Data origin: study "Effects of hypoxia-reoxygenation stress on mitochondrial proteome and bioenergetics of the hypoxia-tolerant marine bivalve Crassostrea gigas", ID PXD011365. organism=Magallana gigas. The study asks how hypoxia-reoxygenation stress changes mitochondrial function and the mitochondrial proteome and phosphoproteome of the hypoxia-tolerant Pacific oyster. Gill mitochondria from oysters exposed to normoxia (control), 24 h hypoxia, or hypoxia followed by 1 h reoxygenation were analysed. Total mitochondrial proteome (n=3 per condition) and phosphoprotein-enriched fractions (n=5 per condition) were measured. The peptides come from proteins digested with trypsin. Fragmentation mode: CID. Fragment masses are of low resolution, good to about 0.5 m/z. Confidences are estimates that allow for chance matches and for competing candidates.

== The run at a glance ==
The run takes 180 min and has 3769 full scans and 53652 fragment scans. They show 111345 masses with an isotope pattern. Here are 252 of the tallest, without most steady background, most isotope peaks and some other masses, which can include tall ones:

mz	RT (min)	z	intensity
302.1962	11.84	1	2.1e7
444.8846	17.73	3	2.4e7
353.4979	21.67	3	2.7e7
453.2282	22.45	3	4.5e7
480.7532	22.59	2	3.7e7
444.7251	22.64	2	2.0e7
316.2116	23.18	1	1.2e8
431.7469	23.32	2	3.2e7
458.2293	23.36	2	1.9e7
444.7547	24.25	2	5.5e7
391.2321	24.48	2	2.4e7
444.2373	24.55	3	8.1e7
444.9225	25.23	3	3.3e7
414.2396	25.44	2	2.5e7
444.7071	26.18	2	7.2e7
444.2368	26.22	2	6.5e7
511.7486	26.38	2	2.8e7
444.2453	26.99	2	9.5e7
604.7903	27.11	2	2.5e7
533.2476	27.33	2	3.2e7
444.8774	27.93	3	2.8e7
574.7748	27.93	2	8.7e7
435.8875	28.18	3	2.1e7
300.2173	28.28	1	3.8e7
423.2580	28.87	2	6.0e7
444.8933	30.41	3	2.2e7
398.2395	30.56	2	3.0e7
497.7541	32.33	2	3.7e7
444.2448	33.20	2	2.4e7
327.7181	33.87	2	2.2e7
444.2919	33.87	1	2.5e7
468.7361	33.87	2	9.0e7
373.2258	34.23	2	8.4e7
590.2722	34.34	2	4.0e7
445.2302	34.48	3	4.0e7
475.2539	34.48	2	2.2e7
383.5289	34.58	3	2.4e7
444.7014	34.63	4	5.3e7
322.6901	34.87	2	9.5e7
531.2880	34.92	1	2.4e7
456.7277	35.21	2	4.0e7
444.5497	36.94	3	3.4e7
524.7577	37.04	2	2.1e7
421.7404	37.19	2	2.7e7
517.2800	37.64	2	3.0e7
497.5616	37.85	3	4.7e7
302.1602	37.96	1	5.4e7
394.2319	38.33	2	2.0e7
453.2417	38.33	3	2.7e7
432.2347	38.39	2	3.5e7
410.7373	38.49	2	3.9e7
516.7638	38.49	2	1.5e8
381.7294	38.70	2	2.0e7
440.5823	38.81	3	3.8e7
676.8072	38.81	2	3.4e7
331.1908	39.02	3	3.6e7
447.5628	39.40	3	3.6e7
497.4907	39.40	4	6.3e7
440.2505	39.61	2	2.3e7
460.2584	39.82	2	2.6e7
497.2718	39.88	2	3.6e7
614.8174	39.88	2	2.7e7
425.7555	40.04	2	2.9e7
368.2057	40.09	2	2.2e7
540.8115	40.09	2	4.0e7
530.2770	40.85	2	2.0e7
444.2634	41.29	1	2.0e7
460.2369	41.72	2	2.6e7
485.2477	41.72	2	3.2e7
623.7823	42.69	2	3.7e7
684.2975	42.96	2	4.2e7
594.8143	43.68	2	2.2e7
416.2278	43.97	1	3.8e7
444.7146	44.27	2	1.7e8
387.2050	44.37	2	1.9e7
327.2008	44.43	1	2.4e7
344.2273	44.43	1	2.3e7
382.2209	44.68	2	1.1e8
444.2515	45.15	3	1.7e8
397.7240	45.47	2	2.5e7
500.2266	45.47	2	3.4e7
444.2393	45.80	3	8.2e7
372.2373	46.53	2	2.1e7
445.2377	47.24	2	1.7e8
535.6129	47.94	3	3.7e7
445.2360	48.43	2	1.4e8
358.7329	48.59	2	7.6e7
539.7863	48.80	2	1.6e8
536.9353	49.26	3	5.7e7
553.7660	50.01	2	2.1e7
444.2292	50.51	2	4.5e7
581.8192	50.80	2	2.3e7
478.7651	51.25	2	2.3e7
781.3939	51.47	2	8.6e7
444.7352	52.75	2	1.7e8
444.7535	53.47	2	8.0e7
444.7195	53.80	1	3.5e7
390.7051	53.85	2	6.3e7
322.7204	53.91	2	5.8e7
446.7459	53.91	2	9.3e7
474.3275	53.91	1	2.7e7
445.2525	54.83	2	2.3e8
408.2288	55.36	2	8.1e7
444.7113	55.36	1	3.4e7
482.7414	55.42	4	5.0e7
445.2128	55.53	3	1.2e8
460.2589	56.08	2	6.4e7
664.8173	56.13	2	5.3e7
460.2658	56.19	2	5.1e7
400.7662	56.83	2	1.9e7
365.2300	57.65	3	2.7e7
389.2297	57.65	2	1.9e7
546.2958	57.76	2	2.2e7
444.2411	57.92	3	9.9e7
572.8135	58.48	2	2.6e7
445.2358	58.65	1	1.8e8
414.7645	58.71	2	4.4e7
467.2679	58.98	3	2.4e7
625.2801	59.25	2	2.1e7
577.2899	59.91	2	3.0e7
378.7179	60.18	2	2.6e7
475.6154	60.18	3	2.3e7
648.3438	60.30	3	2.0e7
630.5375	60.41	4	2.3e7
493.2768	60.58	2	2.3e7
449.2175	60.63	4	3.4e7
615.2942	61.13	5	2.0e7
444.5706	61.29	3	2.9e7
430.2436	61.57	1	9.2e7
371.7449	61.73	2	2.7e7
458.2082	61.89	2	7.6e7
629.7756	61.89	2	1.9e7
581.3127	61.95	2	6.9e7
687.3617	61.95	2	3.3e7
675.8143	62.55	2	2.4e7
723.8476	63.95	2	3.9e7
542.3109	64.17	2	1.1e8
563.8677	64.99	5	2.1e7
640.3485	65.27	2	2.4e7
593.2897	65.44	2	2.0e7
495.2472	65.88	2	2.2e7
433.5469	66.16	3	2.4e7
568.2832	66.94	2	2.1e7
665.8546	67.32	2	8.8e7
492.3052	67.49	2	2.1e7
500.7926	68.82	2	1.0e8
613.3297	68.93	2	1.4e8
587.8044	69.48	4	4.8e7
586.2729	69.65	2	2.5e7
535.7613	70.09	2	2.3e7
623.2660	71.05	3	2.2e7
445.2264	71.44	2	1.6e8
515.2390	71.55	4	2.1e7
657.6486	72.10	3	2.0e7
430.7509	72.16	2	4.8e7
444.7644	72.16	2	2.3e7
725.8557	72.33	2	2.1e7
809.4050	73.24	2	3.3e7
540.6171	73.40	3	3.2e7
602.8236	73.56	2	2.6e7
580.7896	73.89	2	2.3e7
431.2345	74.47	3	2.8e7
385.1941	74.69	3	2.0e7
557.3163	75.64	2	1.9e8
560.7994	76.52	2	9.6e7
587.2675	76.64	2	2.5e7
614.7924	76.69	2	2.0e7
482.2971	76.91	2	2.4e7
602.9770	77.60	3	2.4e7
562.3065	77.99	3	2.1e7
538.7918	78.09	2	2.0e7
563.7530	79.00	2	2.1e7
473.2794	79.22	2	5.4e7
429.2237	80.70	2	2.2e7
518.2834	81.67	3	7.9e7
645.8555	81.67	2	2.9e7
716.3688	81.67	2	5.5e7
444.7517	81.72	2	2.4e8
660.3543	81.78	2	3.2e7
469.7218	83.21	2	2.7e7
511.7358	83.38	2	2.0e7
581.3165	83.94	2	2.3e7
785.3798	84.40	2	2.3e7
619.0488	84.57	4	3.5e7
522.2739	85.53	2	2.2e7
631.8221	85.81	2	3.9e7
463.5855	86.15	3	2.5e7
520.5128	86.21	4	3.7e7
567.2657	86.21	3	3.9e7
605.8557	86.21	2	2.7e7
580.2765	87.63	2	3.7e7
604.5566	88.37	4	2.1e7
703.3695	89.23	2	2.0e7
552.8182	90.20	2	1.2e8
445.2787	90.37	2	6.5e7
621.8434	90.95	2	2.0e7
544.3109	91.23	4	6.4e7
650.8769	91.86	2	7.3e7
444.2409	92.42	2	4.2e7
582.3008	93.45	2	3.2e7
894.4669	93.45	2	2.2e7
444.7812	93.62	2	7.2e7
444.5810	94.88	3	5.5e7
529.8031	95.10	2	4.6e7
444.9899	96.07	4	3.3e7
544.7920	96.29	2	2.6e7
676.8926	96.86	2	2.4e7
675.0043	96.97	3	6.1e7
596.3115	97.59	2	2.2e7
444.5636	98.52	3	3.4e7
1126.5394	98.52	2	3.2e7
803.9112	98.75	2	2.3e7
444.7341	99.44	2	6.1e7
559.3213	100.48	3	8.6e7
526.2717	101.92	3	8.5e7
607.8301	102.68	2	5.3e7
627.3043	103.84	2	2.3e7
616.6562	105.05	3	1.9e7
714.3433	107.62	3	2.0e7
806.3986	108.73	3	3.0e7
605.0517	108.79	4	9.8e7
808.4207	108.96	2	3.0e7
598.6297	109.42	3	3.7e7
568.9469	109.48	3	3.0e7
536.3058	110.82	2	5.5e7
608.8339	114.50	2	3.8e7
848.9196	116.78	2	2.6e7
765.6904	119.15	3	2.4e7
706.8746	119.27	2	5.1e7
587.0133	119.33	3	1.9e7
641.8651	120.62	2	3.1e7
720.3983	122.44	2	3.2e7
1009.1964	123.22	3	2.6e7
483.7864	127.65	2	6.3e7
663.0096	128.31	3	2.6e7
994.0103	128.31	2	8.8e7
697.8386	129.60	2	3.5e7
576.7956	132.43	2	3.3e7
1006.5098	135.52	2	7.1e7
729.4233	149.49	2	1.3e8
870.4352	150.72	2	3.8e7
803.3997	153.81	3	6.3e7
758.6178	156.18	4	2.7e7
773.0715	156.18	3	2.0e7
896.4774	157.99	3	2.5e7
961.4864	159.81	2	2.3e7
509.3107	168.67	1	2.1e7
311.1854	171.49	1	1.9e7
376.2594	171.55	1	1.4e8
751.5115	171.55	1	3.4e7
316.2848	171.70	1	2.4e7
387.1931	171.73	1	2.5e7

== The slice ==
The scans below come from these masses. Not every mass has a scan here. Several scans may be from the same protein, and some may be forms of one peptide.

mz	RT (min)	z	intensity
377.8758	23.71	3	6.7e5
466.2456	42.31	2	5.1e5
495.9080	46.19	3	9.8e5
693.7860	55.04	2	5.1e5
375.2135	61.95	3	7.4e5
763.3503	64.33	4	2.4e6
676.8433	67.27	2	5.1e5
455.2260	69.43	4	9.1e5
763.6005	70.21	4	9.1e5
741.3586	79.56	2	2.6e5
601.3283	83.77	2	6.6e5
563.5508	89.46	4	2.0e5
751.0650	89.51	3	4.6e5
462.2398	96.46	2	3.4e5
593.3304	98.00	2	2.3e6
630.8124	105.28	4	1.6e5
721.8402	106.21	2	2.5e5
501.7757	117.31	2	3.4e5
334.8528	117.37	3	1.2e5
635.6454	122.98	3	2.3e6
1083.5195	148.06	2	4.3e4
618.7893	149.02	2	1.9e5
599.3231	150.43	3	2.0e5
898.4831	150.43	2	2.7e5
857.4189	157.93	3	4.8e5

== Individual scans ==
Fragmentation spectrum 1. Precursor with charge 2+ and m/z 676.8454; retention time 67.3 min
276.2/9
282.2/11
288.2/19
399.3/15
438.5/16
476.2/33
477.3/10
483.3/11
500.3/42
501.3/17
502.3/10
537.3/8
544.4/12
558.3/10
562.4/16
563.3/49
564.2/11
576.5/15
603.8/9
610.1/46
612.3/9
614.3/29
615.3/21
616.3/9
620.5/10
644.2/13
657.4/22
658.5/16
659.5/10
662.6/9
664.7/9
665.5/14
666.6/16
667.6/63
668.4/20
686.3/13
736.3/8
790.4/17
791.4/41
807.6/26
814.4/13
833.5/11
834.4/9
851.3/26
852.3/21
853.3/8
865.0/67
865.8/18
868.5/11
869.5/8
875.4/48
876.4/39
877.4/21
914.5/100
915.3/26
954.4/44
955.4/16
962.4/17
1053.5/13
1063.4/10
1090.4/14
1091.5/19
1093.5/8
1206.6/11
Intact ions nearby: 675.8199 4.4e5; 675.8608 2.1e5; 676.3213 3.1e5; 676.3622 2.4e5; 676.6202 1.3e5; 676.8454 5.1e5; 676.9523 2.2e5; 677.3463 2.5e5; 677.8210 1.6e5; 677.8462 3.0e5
First choice: VTVVYIDSPM[Oxidation]GR
Chance of being right: 0.99
Protein: Receptor ligand binding region domain-containing protein (A0A8W8KBL8, Magallana gigas)
Annotated peaks:
  282.2 b3-H2O
  399.3 b4
  476.2 y4
  477.3 y4 isotope
  544.4 b5-H2O
  562.4 b5
  563.3 y5
  564.2 y5 isotope
  657.4 b6-H2O
  667.6 parent-H2O++
  790.4 b7
  791.4 y7
  954.4 y8
  955.4 y8 isotope
  1053.5 y9
  1093.5 a10

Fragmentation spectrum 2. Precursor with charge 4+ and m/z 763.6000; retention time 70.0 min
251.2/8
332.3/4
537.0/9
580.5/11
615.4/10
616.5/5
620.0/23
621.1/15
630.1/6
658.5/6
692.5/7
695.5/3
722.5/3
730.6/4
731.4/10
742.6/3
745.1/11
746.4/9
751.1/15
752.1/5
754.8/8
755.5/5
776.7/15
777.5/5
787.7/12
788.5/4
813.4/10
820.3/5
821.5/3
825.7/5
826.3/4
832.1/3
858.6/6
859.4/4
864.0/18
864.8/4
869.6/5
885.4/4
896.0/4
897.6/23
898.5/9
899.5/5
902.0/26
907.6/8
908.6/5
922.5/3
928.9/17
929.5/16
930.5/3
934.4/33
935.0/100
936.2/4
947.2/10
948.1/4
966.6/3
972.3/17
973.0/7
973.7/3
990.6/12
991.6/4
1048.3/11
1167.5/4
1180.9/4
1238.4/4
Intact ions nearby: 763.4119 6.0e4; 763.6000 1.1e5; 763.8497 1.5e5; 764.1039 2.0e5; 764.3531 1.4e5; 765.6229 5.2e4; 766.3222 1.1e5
First choice: HIVINN[Deamidated]GAHDSVGGQPTDAGNHEDFSFSK
Chance of being right: 0.80
Lower-ranked matches: HIVIN[Deamidated]NGAHDSVGGQPTDAGNHEDFSFSK (confidence 0.10)
Too few site-determining ions to place the modification firmly.
Protein: 2-hydroxyacyl-CoA lyase 2 (A0A8W8MXH2, Magallana gigas)
Annotated peaks for the leading candidate:
  251.2 b2
  332.3 b3-H2O
  537.0 b10++
  580.5 b11++
  615.4 y5
  616.5 y5 isotope
  620.0 y11++
  658.5 b13++
  692.5 b6
  731.4 b7-H2O
  745.1 y21+++
  751.1 b15++
  776.7 y14++
  787.7 y23+++
  813.4 b24+++
  820.3 b8
  864.0 y25+++
  897.6 y17++
  907.6 b18++
  929.5 a9
  947.2 y18++
  972.3 y28+++
  990.6 y19++
  1048.3 y20++
  1167.5 y10

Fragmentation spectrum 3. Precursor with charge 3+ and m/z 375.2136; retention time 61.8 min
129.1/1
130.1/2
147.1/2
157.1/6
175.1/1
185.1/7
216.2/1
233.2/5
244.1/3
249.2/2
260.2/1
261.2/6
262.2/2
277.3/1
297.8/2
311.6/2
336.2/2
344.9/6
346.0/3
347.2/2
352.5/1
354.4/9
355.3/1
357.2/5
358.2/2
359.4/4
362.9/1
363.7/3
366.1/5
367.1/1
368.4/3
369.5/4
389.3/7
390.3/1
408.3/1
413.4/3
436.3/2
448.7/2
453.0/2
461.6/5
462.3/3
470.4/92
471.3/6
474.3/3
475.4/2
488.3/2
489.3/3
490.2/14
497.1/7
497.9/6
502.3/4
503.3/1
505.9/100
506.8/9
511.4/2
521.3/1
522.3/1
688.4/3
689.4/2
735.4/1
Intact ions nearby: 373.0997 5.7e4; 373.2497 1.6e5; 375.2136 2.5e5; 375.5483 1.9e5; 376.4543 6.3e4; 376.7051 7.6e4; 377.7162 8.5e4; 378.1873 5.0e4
First choice: LANHWLLEK
Chance of being right: 0.99
Protein: Large ribosomal subunit protein bL17m (CGI_10014782, K1PPX6, Magallana gigas)
Annotated peaks:
  147.1 y1
  157.1 a2
  185.1 b2
  344.9 y5++
  389.3 y3
  390.3 y3 isotope
  413.4 y6++
  470.4 y7++
  489.3 b8++
  502.3 y4
  503.3 y4 isotope
  505.9 y8++
  688.4 y5
  689.4 y5 isotope

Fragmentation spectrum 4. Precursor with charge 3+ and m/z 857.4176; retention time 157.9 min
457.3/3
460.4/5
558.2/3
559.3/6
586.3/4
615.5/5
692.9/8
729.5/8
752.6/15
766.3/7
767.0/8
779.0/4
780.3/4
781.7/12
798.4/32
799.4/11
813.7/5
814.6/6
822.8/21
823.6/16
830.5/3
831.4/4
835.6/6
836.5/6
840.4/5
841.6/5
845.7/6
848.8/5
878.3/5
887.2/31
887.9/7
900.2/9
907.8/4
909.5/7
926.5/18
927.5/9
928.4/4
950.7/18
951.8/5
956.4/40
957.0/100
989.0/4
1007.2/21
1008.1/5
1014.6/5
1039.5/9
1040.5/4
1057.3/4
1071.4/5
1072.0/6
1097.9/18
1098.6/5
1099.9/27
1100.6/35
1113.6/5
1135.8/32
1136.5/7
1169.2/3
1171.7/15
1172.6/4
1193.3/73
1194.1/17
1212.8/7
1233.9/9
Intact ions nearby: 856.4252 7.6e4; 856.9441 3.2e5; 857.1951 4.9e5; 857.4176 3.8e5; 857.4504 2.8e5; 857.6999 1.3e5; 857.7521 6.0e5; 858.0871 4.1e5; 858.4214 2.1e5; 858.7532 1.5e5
First choice: NADAGELTELVRDFLQPDEFYK
Chance of being right: 0.99
Protein: 2-hydroxyacyl-CoA lyase 2 (A0A8W8MXH2, Magallana gigas)
Annotated peaks:
  457.3 y3
  558.2 b6
  586.3 y4
  692.9 b13++
  729.5 y11++
  779.0 y12++
  798.4 y6
  799.4 y6 isotope
  822.8 b15++
  835.6 y13++
  887.2 b16++
  900.2 y14++
  926.5 y7
  927.5 y7 isotope
  950.7 y15++
  1007.2 y16++
  1014.6 b10
  1039.5 y8
  1040.5 y8 isotope
  1099.9 y18++
  1113.6 b11
  1135.8 y19++
  1193.3 y20++
  1212.8 b21++

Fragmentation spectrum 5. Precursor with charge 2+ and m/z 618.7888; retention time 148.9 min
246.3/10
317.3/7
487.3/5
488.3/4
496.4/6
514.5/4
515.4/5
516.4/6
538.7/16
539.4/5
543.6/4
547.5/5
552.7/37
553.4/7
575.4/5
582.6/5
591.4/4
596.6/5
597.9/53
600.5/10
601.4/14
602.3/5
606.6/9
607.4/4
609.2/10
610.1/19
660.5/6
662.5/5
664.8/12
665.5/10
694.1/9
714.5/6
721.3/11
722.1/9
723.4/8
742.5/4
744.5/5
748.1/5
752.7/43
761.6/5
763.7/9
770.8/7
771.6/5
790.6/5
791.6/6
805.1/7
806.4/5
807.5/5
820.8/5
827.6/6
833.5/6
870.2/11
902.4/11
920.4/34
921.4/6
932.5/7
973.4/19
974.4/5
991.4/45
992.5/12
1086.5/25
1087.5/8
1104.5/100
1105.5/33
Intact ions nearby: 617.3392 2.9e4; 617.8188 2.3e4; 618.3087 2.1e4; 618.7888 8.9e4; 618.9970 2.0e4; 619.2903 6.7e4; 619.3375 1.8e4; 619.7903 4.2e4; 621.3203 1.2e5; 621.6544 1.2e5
First choice: EDFMHFLAIN
Chance of being right: 0.99
Protein: 2-hydroxyacyl-CoA lyase 2 (A0A8W8MXH2, Magallana gigas)
Annotated peaks:
  246.3 y2
  552.7 b9++
  610.1 parent-H2O++
  714.5 y6
  902.4 b7-H2O
  920.4 b7
  921.4 b7 isotope
  973.4 b8-H2O
  974.4 b8-H2O isotope
  991.4 b8
  992.5 y8
  1086.5 b9-H2O
  1087.5 b9-H2O isotope
  1104.5 b9
  1105.5 b9 isotope

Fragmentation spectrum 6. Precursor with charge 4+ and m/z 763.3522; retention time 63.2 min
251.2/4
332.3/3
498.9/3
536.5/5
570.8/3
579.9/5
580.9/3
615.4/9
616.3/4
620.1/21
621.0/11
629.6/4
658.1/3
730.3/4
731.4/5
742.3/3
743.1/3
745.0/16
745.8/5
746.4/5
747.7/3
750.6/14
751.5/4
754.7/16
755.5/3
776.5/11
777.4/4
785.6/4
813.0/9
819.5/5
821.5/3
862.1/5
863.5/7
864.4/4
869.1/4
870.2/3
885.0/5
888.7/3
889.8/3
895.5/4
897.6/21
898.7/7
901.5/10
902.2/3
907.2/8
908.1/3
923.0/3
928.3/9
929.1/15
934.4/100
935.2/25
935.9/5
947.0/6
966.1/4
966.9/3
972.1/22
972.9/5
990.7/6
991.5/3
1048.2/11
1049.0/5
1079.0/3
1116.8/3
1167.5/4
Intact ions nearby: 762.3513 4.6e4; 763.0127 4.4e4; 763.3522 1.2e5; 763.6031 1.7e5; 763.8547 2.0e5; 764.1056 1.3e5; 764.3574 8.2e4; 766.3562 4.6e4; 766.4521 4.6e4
First choice: HIVINNGAHDSVGGQPTDAGNHEDFSFSK
Chance of being right: 0.99
Protein: 2-hydroxyacyl-CoA lyase 2 (A0A8W8MXH2, Magallana gigas)
Annotated peaks:
  251.2 b2
  332.3 b3-H2O
  615.4 y5
  616.3 y5 isotope
  620.1 y11++
  745.0 y21+++
  750.6 b15++
  776.5 y14++
  813.0 b24+++
  819.5 b8
  869.1 y16++
  897.6 y17++
  901.5 y26+++
  907.2 b18++
  934.4 y27+++
  947.0 y18++
  972.1 y28+++
  990.7 y19++
  1048.2 y20++
  1167.5 y10

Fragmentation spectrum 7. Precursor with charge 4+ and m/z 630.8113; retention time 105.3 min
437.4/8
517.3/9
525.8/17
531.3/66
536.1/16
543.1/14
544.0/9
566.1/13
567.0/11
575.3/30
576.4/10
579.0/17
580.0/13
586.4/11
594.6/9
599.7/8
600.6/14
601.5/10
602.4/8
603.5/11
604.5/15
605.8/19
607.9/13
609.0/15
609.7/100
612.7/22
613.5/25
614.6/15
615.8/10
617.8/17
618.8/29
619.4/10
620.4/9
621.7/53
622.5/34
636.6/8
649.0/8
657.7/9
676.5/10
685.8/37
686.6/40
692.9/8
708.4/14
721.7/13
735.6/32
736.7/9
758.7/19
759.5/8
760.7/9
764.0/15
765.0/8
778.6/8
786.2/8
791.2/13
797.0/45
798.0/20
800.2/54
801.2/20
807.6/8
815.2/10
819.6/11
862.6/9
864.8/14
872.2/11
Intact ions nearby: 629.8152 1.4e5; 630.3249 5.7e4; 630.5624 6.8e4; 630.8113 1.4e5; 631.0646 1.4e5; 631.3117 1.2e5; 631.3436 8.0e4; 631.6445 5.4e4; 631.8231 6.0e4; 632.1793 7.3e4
First choice: MDKSENSEEVVDAVLLDNKIDR via the M+1 peak
Chance of being right: 0.90
Protein: Large ribosomal subunit protein bL17m (CGI_10014782, K1PPX6, Magallana gigas)
Annotated peaks:
  531.3 y4
  636.6 y11++
  685.8 y12++
  735.6 y13++
  797.0 y21+++
  800.2 y14++
  864.8 y15++

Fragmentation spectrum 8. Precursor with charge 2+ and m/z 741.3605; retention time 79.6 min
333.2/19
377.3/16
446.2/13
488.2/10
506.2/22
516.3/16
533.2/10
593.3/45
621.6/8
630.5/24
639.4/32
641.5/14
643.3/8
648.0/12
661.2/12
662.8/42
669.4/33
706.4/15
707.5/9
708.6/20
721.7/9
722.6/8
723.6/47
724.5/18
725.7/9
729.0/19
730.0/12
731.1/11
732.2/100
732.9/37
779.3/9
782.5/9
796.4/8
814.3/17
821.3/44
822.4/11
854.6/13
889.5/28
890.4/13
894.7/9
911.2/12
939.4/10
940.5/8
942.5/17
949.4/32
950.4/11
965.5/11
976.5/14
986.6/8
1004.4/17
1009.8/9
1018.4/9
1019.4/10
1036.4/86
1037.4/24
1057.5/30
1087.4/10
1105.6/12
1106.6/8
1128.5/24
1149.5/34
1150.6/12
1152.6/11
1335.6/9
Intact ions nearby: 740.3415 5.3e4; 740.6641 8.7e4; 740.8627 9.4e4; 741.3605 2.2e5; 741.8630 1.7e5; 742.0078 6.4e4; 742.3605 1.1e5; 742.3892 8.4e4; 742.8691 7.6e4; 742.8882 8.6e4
First choice: GFQLSQDLSETEK
Chance of being right: 0.99
Protein: Metaxin-2 (CGI_10010832, K1R100, Magallana gigas)
Annotated peaks:
  333.2 b3
  377.3 y3
  446.2 b4
  488.2 y4-H2O
  506.2 y4
  533.2 b5
  593.3 y5
  639.4 y11++
  643.3 b6-H2O
  661.2 b6
  706.4 y6
  707.5 y6 isotope
  732.2 parent-H2O++
  821.3 y7
  822.4 y7 isotope
  889.5 b8
  890.4 b8 isotope
  949.4 y8
  950.4 y8 isotope
  976.5 b9
  1018.4 y9-H2O
  1019.4 y9-NH3
  1036.4 y9
  1037.4 y9 isotope
  1087.4 b10-H2O
  1105.6 b10
  1106.6 b10 isotope
  1149.5 y10
  1150.6 y10 isotope
  1335.6 b12

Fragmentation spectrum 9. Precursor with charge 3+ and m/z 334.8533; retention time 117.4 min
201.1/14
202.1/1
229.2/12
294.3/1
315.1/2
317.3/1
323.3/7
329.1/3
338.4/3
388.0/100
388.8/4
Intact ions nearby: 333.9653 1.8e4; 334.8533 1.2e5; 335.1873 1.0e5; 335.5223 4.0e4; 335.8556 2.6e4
First choice: DLVHMLFK
Chance of being right: 0.90
Protein: a variant or close relative of Large ribosomal subunit protein bL17m (CGI_10014782, K1PPX6, Magallana gigas)
Annotated peaks:
  201.1 a2
  229.2 b2
  338.4 y5++
  388.0 y6++

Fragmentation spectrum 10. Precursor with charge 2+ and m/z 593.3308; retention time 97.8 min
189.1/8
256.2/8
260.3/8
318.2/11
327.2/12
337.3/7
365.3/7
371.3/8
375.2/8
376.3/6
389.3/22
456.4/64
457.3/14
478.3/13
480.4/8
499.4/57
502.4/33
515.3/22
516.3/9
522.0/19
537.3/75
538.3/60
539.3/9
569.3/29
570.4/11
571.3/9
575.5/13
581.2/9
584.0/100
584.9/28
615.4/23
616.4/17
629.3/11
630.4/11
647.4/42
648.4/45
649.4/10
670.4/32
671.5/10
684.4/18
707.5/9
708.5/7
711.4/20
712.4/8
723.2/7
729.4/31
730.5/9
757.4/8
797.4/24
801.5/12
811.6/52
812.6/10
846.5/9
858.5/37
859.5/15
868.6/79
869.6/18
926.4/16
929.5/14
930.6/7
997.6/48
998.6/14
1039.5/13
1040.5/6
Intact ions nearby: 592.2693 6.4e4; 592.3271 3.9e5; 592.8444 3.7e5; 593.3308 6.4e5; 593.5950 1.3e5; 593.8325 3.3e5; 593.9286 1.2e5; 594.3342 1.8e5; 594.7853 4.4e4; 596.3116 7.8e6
First choice: GMEGPVLLEIK
Chance of being right: 0.99
Protein: 2-hydroxyacyl-CoA lyase 2 (A0A8W8MXH2, Magallana gigas)
Annotated peaks:
  189.1 b2
  260.3 y2
  318.2 b3
  375.2 b4
  389.3 y3
  499.4 y9++
  502.4 y4
  584.0 parent-H2O++
  615.4 y5
  684.4 b7
  797.4 b8
  811.6 y7
  812.6 y7 isotope
  868.6 y8
  869.6 y8 isotope
  926.4 b9
  997.6 y9
  998.6 y9 isotope
  1039.5 b10
  1040.5 b10 isotope

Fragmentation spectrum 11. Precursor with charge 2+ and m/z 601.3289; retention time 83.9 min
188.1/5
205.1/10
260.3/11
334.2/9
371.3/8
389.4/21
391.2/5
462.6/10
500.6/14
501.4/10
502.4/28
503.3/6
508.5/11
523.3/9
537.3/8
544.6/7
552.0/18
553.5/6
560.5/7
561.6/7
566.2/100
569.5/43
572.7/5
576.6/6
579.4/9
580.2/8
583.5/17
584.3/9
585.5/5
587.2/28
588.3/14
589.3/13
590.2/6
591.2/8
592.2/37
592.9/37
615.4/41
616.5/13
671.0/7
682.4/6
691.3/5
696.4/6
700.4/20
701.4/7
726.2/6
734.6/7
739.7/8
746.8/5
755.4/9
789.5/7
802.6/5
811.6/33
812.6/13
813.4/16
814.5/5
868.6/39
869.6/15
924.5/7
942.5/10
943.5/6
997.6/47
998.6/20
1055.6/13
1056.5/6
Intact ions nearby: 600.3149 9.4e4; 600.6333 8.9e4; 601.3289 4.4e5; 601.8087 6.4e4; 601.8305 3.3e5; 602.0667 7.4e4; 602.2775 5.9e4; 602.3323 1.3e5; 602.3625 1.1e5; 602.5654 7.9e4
Relative to scan 10, this peptide measures about 16.00 Da heavier. Shared peaks include that scan's y2, y3, y4, y5, y7, y8 and y9. Shifted by that mass: that scan's b2 to 205.1, b3 to 334.2, b4 to 391.2, b7 to 700.4, b8 to 813.4.
First choice: GM[Oxidation]EGPVLLEIK
Chance of being right: 0.99
Protein: 2-hydroxyacyl-CoA lyase 2 (A0A8W8MXH2, Magallana gigas)
Annotated peaks:
  188.1 b2-NH3
  205.1 b2
  260.3 y2
  334.2 b3
  371.3 y3-H2O
  389.4 y3
  391.2 b4
  502.4 y4
  503.3 y4 isotope
  587.2 b6
  588.3 b6 isotope
  592.2 parent-H2O++
  615.4 y5
  616.5 y5 isotope
  682.4 b7-H2O
  700.4 b7
  701.4 b7 isotope
  811.6 y7
  812.6 y7 isotope
  813.4 b8
  814.5 b8 isotope
  868.6 y8
  869.6 y8 isotope
  924.5 b9-H2O
  942.5 b9
  943.5 b9 isotope
  997.6 y9
  998.6 y9 isotope
  1055.6 b10
  1056.5 b10 isotope

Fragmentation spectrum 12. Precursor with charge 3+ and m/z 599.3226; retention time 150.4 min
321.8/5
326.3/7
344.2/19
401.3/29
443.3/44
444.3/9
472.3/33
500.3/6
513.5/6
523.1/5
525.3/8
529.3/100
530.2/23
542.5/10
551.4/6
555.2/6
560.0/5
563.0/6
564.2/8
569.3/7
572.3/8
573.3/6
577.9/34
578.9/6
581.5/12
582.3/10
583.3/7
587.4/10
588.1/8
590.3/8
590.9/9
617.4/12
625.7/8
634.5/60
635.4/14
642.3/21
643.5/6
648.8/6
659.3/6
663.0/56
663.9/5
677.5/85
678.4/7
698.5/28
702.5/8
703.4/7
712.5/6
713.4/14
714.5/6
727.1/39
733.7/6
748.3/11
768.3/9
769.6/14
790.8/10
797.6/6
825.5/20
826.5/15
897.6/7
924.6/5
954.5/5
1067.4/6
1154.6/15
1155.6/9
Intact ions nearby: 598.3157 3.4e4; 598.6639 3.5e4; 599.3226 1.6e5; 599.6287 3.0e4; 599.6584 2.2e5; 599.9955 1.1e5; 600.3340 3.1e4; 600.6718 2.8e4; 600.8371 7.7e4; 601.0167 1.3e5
First choice: [Acetyl]-TSLVGNVIQAEIGAPER
Chance of being right: 0.99
Protein: Metaxin-2 (CGI_10010832, K1R100, Magallana gigas)
Annotated peaks:
  321.8 y6++
  344.2 b3
  401.3 y3
  443.3 b4
  444.3 b4 isotope
  472.3 y4
  500.3 b5
  513.5 b10++
  529.3 y5
  530.2 y5 isotope
  542.5 y10++
  577.9 b11++
  634.5 b12++
  642.3 y6
  643.5 y6 isotope
  648.8 y12++
  663.0 b13++
  677.5 y13++
  698.5 b14++
  713.4 b7
  714.5 b7 isotope
  727.1 y14++
  954.5 b9
  1154.6 b11
  1155.6 b11 isotope

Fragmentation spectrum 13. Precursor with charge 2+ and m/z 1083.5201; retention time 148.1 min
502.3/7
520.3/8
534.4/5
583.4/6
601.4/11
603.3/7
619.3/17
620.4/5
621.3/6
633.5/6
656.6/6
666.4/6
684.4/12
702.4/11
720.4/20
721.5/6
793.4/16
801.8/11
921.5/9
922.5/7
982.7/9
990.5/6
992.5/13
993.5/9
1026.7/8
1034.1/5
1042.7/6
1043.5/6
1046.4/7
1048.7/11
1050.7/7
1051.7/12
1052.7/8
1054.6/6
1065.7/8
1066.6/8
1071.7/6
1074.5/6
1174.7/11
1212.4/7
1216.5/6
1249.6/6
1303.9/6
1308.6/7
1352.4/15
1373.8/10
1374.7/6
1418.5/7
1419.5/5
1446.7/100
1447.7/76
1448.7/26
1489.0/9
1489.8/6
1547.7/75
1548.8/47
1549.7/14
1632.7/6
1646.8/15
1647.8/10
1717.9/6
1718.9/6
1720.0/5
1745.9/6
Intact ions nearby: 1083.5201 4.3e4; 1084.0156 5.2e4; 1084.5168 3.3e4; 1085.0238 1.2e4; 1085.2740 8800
First choice: TTM[Oxidation]VAVTPEEVAQC[Carbamidomethyl]VLDMR
Chance of being right: 0.99
Protein: 2-hydroxyacyl-CoA lyase 2 (A0A8W8MXH2, Magallana gigas)
Annotated peaks:
  502.3 b5-H2O
  520.3 b5
  534.4 y4
  601.4 b6-H2O
  619.3 b6
  620.4 b6 isotope
  633.5 y5
  702.4 b7-H2O
  720.4 b7
  721.5 b7 isotope
  793.4 y6
  921.5 y7
  922.5 y7 isotope
  982.7 y17++
  992.5 y8
  993.5 y8 isotope
  1174.7 b11
  1373.8 b13
  1374.7 b13 isotope
  1446.7 y12
  1447.7 y12 isotope
  1547.7 y13
  1548.8 y13 isotope
  1632.7 b15
  1646.8 y14
  1647.8 y14 isotope
  1745.9 b16

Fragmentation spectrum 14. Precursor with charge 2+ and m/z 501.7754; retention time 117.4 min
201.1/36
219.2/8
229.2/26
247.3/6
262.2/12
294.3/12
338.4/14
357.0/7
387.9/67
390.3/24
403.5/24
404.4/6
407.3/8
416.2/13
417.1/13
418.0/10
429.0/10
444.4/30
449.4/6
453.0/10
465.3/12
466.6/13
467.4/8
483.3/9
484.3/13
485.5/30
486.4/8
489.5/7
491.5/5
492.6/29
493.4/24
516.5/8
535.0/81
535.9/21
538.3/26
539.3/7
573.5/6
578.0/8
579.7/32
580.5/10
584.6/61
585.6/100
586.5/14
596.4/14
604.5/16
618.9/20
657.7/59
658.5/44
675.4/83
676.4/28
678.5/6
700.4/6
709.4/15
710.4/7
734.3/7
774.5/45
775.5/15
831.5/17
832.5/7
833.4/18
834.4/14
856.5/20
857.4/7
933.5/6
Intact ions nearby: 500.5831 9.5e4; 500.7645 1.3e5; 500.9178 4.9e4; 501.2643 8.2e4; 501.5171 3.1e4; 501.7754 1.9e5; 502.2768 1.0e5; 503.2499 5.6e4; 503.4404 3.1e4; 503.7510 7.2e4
Same neutral mass as scan 9, in a different charge state and at about the same time. Recurring here: that scan's b2, y5++ and y6++.
First choice: DLVHMLFK
Chance of being right: 0.99
Protein: a variant or close relative of Large ribosomal subunit protein bL17m (CGI_10014782, K1PPX6, Magallana gigas)
Annotated peaks:
  201.1 a2
  229.2 b2
  294.3 y2
  338.4 y5++
  387.9 y6++
  390.3 y3-NH3
  407.3 y3
  444.4 y7++
  465.3 b4
  538.3 y4
  539.3 y4 isotope
  596.4 b5
  675.4 y5
  676.4 y5 isotope
  709.4 b6
  710.4 b6 isotope
  774.5 y6
  775.5 y6 isotope
  856.5 b7
  857.4 b7 isotope

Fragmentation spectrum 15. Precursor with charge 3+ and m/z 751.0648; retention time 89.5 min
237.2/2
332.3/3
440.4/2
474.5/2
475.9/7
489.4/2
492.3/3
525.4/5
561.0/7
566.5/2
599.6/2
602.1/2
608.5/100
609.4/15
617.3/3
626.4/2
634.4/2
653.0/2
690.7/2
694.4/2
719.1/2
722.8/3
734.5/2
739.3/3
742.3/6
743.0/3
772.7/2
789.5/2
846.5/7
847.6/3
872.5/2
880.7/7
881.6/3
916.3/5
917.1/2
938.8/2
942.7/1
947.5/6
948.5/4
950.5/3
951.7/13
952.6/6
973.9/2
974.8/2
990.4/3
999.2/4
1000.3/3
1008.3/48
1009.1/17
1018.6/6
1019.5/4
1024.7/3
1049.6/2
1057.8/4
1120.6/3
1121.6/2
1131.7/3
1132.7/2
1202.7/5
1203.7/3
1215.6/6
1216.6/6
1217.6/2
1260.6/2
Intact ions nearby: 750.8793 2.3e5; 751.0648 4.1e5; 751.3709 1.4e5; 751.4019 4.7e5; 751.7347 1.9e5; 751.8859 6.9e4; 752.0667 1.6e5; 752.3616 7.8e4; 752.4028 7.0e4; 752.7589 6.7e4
First choice: HVIAASEGNAVAIATGYHLATGK
Chance of being right: 0.99
Protein: 2-hydroxyacyl-CoA lyase 2 (A0A8W8MXH2, Magallana gigas)
Annotated peaks:
  237.2 b2
  332.3 b3-H2O
  475.9 b10++
  492.3 b5
  525.4 b11++
  561.0 b12++
  566.5 y11++
  602.1 y12++
  608.5 b13-H2O++
  617.3 b13++
  626.4 y6
  789.5 y7
  846.5 y8
  847.6 y8 isotope
  880.7 y18++
  916.3 y19++
  947.5 y9
  948.5 y9 isotope
  950.5 b10
  951.7 y20++
  1008.3 y21++
  1018.6 y10
  1019.5 y10 isotope
  1024.7 b21++
  1049.6 b11
  1057.8 y22++
  1120.6 b12
  1121.6 b12 isotope
  1131.7 y11
  1132.7 y11 isotope
  1202.7 y12
  1203.7 y12 isotope
  1215.6 b13-H2O
  1216.6 b13-H2O isotope

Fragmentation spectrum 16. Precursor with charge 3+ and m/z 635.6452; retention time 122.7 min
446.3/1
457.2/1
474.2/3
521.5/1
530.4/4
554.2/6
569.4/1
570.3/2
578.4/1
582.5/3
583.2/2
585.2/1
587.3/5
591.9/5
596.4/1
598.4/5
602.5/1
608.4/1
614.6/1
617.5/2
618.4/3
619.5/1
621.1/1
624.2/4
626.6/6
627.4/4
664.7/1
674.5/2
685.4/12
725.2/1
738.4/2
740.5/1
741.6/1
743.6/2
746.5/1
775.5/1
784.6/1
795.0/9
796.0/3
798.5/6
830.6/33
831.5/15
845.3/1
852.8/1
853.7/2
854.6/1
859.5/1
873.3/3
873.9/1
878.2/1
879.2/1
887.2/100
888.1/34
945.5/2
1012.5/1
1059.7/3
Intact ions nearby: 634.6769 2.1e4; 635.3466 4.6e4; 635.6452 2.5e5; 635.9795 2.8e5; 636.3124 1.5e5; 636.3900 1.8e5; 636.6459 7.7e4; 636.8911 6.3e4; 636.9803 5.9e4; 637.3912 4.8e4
First choice: TPVENKEDFMHFLAIN
Chance of being right: 0.99
Protein: 2-hydroxyacyl-CoA lyase 2 (A0A8W8MXH2, Magallana gigas)
Annotated peaks:
  587.3 b10-H2O++
  738.4 b12++
  795.0 b13++
  798.5 b7
  830.6 b14++
  887.2 b15++

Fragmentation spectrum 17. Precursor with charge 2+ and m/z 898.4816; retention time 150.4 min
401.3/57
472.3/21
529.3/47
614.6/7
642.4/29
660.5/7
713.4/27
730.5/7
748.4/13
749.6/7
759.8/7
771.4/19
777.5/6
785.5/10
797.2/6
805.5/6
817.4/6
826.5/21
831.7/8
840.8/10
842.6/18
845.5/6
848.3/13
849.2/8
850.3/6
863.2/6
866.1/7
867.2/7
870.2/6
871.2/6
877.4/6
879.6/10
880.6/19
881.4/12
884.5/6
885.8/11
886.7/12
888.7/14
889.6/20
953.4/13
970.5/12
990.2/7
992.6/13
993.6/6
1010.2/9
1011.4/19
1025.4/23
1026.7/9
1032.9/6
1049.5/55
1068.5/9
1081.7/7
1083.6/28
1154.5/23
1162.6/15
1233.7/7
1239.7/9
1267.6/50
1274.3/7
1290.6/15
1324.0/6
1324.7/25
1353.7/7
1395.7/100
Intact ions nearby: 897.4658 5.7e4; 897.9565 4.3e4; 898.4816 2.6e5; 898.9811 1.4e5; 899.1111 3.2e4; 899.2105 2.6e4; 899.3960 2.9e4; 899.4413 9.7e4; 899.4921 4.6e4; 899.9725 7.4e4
Same neutral mass as scan 12, in a different charge state and at about the same time. The peaks in common include scan 12's b7, b11, y3, y4, y5 and y6.
First choice: [Acetyl]-TSLVGNVIQAEIGAPER
Chance of being right: 0.99
Protein: Metaxin-2 (CGI_10010832, K1R100, Magallana gigas)
Annotated peaks:
  401.3 y3
  472.3 y4
  529.3 y5
  642.4 y6
  713.4 b7
  771.4 y7
  826.5 b8
  842.6 y8
  889.6 parent-H2O++
  953.4 y9-NH3
  970.5 y9
  1025.4 b10
  1083.6 y10
  1154.5 b11
  1239.7 a12
  1267.6 b12
  1324.7 b13
  1353.7 y13
  1395.7 b14

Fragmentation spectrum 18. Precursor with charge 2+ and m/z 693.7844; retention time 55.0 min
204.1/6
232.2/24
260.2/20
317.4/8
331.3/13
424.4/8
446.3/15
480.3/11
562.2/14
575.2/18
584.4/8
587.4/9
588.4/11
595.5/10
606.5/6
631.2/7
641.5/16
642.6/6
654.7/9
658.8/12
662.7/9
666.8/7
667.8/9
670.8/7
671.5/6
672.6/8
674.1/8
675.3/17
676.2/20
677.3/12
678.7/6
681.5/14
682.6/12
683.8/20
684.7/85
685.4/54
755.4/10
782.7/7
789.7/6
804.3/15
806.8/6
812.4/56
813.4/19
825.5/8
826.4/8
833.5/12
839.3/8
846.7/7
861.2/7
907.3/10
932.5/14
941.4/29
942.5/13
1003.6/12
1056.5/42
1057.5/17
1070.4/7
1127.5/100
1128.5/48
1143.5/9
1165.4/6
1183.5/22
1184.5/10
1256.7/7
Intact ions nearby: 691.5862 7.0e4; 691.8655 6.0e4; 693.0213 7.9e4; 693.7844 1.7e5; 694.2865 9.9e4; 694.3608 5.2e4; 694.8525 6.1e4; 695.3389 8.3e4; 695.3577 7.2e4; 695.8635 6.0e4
First choice: C[Carbamidomethyl]VADEGC[Carbamidomethyl]DYIGK
Chance of being right: 0.99
Protein: CARD domain-containing protein (A0A8W8LDB1, Magallana gigas)
Annotated peaks:
  204.1 y2
  232.2 a2
  260.2 b2
  317.4 y3
  331.3 b3
  446.3 b4
  480.3 y4
  575.2 b5
  595.5 y5
  684.7 parent-H2O++
  755.4 y6
  812.4 y7
  813.4 y7 isotope
  907.3 b8
  941.4 y8
  942.5 y8 isotope
  1056.5 y9
  1057.5 y9 isotope
  1070.4 b9
  1127.5 y10
  1128.5 y10 isotope
  1165.4 b10-H2O
  1183.5 b10
  1184.5 b10 isotope

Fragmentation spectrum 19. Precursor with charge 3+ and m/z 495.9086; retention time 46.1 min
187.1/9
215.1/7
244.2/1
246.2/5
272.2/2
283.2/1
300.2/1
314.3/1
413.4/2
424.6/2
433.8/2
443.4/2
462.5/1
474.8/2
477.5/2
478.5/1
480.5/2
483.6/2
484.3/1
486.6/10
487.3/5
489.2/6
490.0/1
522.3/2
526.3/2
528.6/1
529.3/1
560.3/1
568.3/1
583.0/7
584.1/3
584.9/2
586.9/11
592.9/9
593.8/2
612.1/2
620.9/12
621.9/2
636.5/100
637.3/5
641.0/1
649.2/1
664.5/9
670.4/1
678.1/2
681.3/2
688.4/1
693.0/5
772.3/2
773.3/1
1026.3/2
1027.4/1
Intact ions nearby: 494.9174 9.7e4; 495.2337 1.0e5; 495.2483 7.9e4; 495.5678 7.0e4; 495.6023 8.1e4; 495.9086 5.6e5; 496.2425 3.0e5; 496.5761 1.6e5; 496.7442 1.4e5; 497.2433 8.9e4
First choice: TLVEESEHAEDVK
Chance of being right: 0.99
Protein: CARD domain-containing protein (A0A8W8LDB1, Magallana gigas)
Annotated peaks:
  187.1 a2
  215.1 b2
  246.2 y2
  424.6 y11+++
  586.9 y10++
  620.9 b11++
  636.5 y11++
  693.0 y12++

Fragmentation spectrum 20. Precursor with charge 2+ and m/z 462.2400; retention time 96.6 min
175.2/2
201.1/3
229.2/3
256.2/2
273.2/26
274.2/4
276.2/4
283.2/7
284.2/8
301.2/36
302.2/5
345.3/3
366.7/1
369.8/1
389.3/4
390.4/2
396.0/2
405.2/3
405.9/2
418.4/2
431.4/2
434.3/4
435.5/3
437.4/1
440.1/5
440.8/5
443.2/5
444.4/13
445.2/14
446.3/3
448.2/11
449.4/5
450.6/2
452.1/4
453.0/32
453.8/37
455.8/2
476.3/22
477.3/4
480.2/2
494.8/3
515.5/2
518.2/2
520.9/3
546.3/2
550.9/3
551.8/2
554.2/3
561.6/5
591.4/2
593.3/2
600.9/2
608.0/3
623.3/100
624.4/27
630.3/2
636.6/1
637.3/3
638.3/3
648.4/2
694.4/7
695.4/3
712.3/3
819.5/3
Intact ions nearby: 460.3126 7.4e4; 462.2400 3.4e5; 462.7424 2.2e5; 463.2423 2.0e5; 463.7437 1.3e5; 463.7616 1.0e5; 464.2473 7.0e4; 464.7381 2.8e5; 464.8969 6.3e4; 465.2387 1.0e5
First choice: NWFSLTR
Chance of being right: 0.99
Protein: Receptor ligand binding region domain-containing protein (A0A8W8KBL8, Magallana gigas)
Annotated peaks:
  175.2 y1
  273.2 a2
  276.2 y2
  283.2 b2-H2O
  284.2 b2-NH3
  301.2 b2
  389.3 y3
  405.2 y6++
  448.2 b3
  453.0 parent-H2O++
  476.3 y4
  477.3 y4 isotope
  518.2 b4-NH3
  623.3 y5
  624.4 y5 isotope

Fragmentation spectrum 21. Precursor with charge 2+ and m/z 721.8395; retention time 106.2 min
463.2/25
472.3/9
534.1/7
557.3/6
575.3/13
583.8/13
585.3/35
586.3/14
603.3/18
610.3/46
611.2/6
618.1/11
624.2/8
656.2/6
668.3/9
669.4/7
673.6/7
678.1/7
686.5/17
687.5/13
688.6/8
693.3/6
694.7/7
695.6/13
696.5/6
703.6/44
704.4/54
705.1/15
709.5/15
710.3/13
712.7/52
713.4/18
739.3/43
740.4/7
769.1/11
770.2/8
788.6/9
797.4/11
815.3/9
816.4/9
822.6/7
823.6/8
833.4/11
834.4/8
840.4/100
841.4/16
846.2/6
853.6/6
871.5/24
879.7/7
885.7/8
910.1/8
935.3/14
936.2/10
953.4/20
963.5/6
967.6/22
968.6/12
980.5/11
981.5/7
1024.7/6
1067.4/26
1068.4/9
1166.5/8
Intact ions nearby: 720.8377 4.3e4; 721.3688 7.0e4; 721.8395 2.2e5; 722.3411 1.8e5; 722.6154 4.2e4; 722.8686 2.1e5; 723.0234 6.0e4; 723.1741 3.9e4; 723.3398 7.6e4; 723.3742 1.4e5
First choice: EFVNLTEFC[Carbamidomethyl]QR
Chance of being right: 0.99
Protein: Metaxin-2 (CGI_10010832, K1R100, Magallana gigas)
Annotated peaks:
  463.2 y3
  472.3 b4-H2O
  583.8 y9++
  585.3 b5-H2O
  603.3 b5
  610.3 y4
  611.2 y4 isotope
  704.4 b6
  712.7 parent-H2O++
  739.3 y5
  740.4 y5 isotope
  815.3 b7-H2O
  816.4 b7-NH3
  833.4 b7
  840.4 y6
  841.4 y6 isotope
  953.4 y7
  963.5 b8-NH3
  980.5 b8
  981.5 b8 isotope
  1067.4 y8
  1068.4 y8 isotope
  1166.5 y9

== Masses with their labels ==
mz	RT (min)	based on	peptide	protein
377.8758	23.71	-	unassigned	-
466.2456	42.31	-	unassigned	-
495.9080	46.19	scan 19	TLVEESEHAEDVK	CARD domain-containing protein (A0A8W8LDB1)
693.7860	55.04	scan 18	C[Carbamidomethyl]VADEGC[Carbamidomethyl]DYIGK	CARD domain-containing protein (A0A8W8LDB1)
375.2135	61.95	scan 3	LANHWLLEK	Large ribosomal subunit protein bL17m (K1PPX6)
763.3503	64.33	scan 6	HIVINNGAHDSVGGQPTDAGNHEDFSFSK	2-hydroxyacyl-CoA lyase 2 (A0A8W8MXH2)
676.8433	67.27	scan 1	VTVVYIDSPM[Oxidation]GR	Receptor ligand binding region domain-containing protein (A0A8W8KBL8)
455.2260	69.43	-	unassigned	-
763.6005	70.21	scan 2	HIVINN[Deamidated]GAHDSVGGQPTDAGNHEDFSFSK (site uncertain)	2-hydroxyacyl-CoA lyase 2 (A0A8W8MXH2)
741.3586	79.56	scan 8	GFQLSQDLSETEK	Metaxin-2 (K1R100)
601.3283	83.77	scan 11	GM[Oxidation]EGPVLLEIK	2-hydroxyacyl-CoA lyase 2 (A0A8W8MXH2)
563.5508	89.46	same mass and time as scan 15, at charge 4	HVIAASEGNAVAIATGYHLATGK	2-hydroxyacyl-CoA lyase 2 (A0A8W8MXH2)
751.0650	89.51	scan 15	HVIAASEGNAVAIATGYHLATGK	2-hydroxyacyl-CoA lyase 2 (A0A8W8MXH2)
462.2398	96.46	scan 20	NWFSLTR	Receptor ligand binding region domain-containing protein (A0A8W8KBL8)
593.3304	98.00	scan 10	GMEGPVLLEIK	2-hydroxyacyl-CoA lyase 2 (A0A8W8MXH2)
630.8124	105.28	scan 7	MDKSENSEEVVDAVLLDNKIDR via the M+1 peak	Large ribosomal subunit protein bL17m (K1PPX6)
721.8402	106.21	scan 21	EFVNLTEFC[Carbamidomethyl]QR	Metaxin-2 (K1R100)
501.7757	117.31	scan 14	DLVHMLFK	a variant or close relative of Large ribosomal subunit protein bL17m (K1PPX6)
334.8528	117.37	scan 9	DLVHMLFK	a variant or close relative of Large ribosomal subunit protein bL17m (K1PPX6)
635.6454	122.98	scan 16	TPVENKEDFMHFLAIN	2-hydroxyacyl-CoA lyase 2 (A0A8W8MXH2)
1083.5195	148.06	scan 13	TTM[Oxidation]VAVTPEEVAQC[Carbamidomethyl]VLDMR	2-hydroxyacyl-CoA lyase 2 (A0A8W8MXH2)
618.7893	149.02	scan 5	EDFMHFLAIN	2-hydroxyacyl-CoA lyase 2 (A0A8W8MXH2)
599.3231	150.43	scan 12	[Acetyl]-TSLVGNVIQAEIGAPER	Metaxin-2 (K1R100)
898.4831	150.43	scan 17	[Acetyl]-TSLVGNVIQAEIGAPER	Metaxin-2 (K1R100)
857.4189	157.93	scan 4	NADAGELTELVRDFLQPDEFYK	2-hydroxyacyl-CoA lyase 2 (A0A8W8MXH2)

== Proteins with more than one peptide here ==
- Scans 1 and 20: 2 peptides of Receptor ligand binding region domain-containing protein (A0A8W8KBL8, Magallana gigas). These scans cover residues 181-187 and 201-212 of its 591 residues.
- Scans 2, 4, 5, 6, 10, 11, 13, 15 and 16: 7 peptides of 2-hydroxyacyl-CoA lyase 2 (A0A8W8MXH2, Magallana gigas). These scans cover residues 67-88, 122-144, 363-391, 400-429 and 444-459 of its 459 residues.
- Scans 3, 7, 9 and 14: 3 peptides of Large ribosomal subunit protein bL17m (CGI_10014782, K1PPX6, Magallana gigas) or of its close relatives.
- Scans 8, 12, 17 and 21: 3 peptides of Metaxin-2 (CGI_10010832, K1R100, Magallana gigas). These scans cover residues 2-18, 97-109 and 239-249 of its 261 residues.
- Scans 18 and 19: 2 peptides of CARD domain-containing protein (A0A8W8LDB1, Magallana gigas). These scans cover residues 1201-1213 and 1387-1398 of its 1449 residues.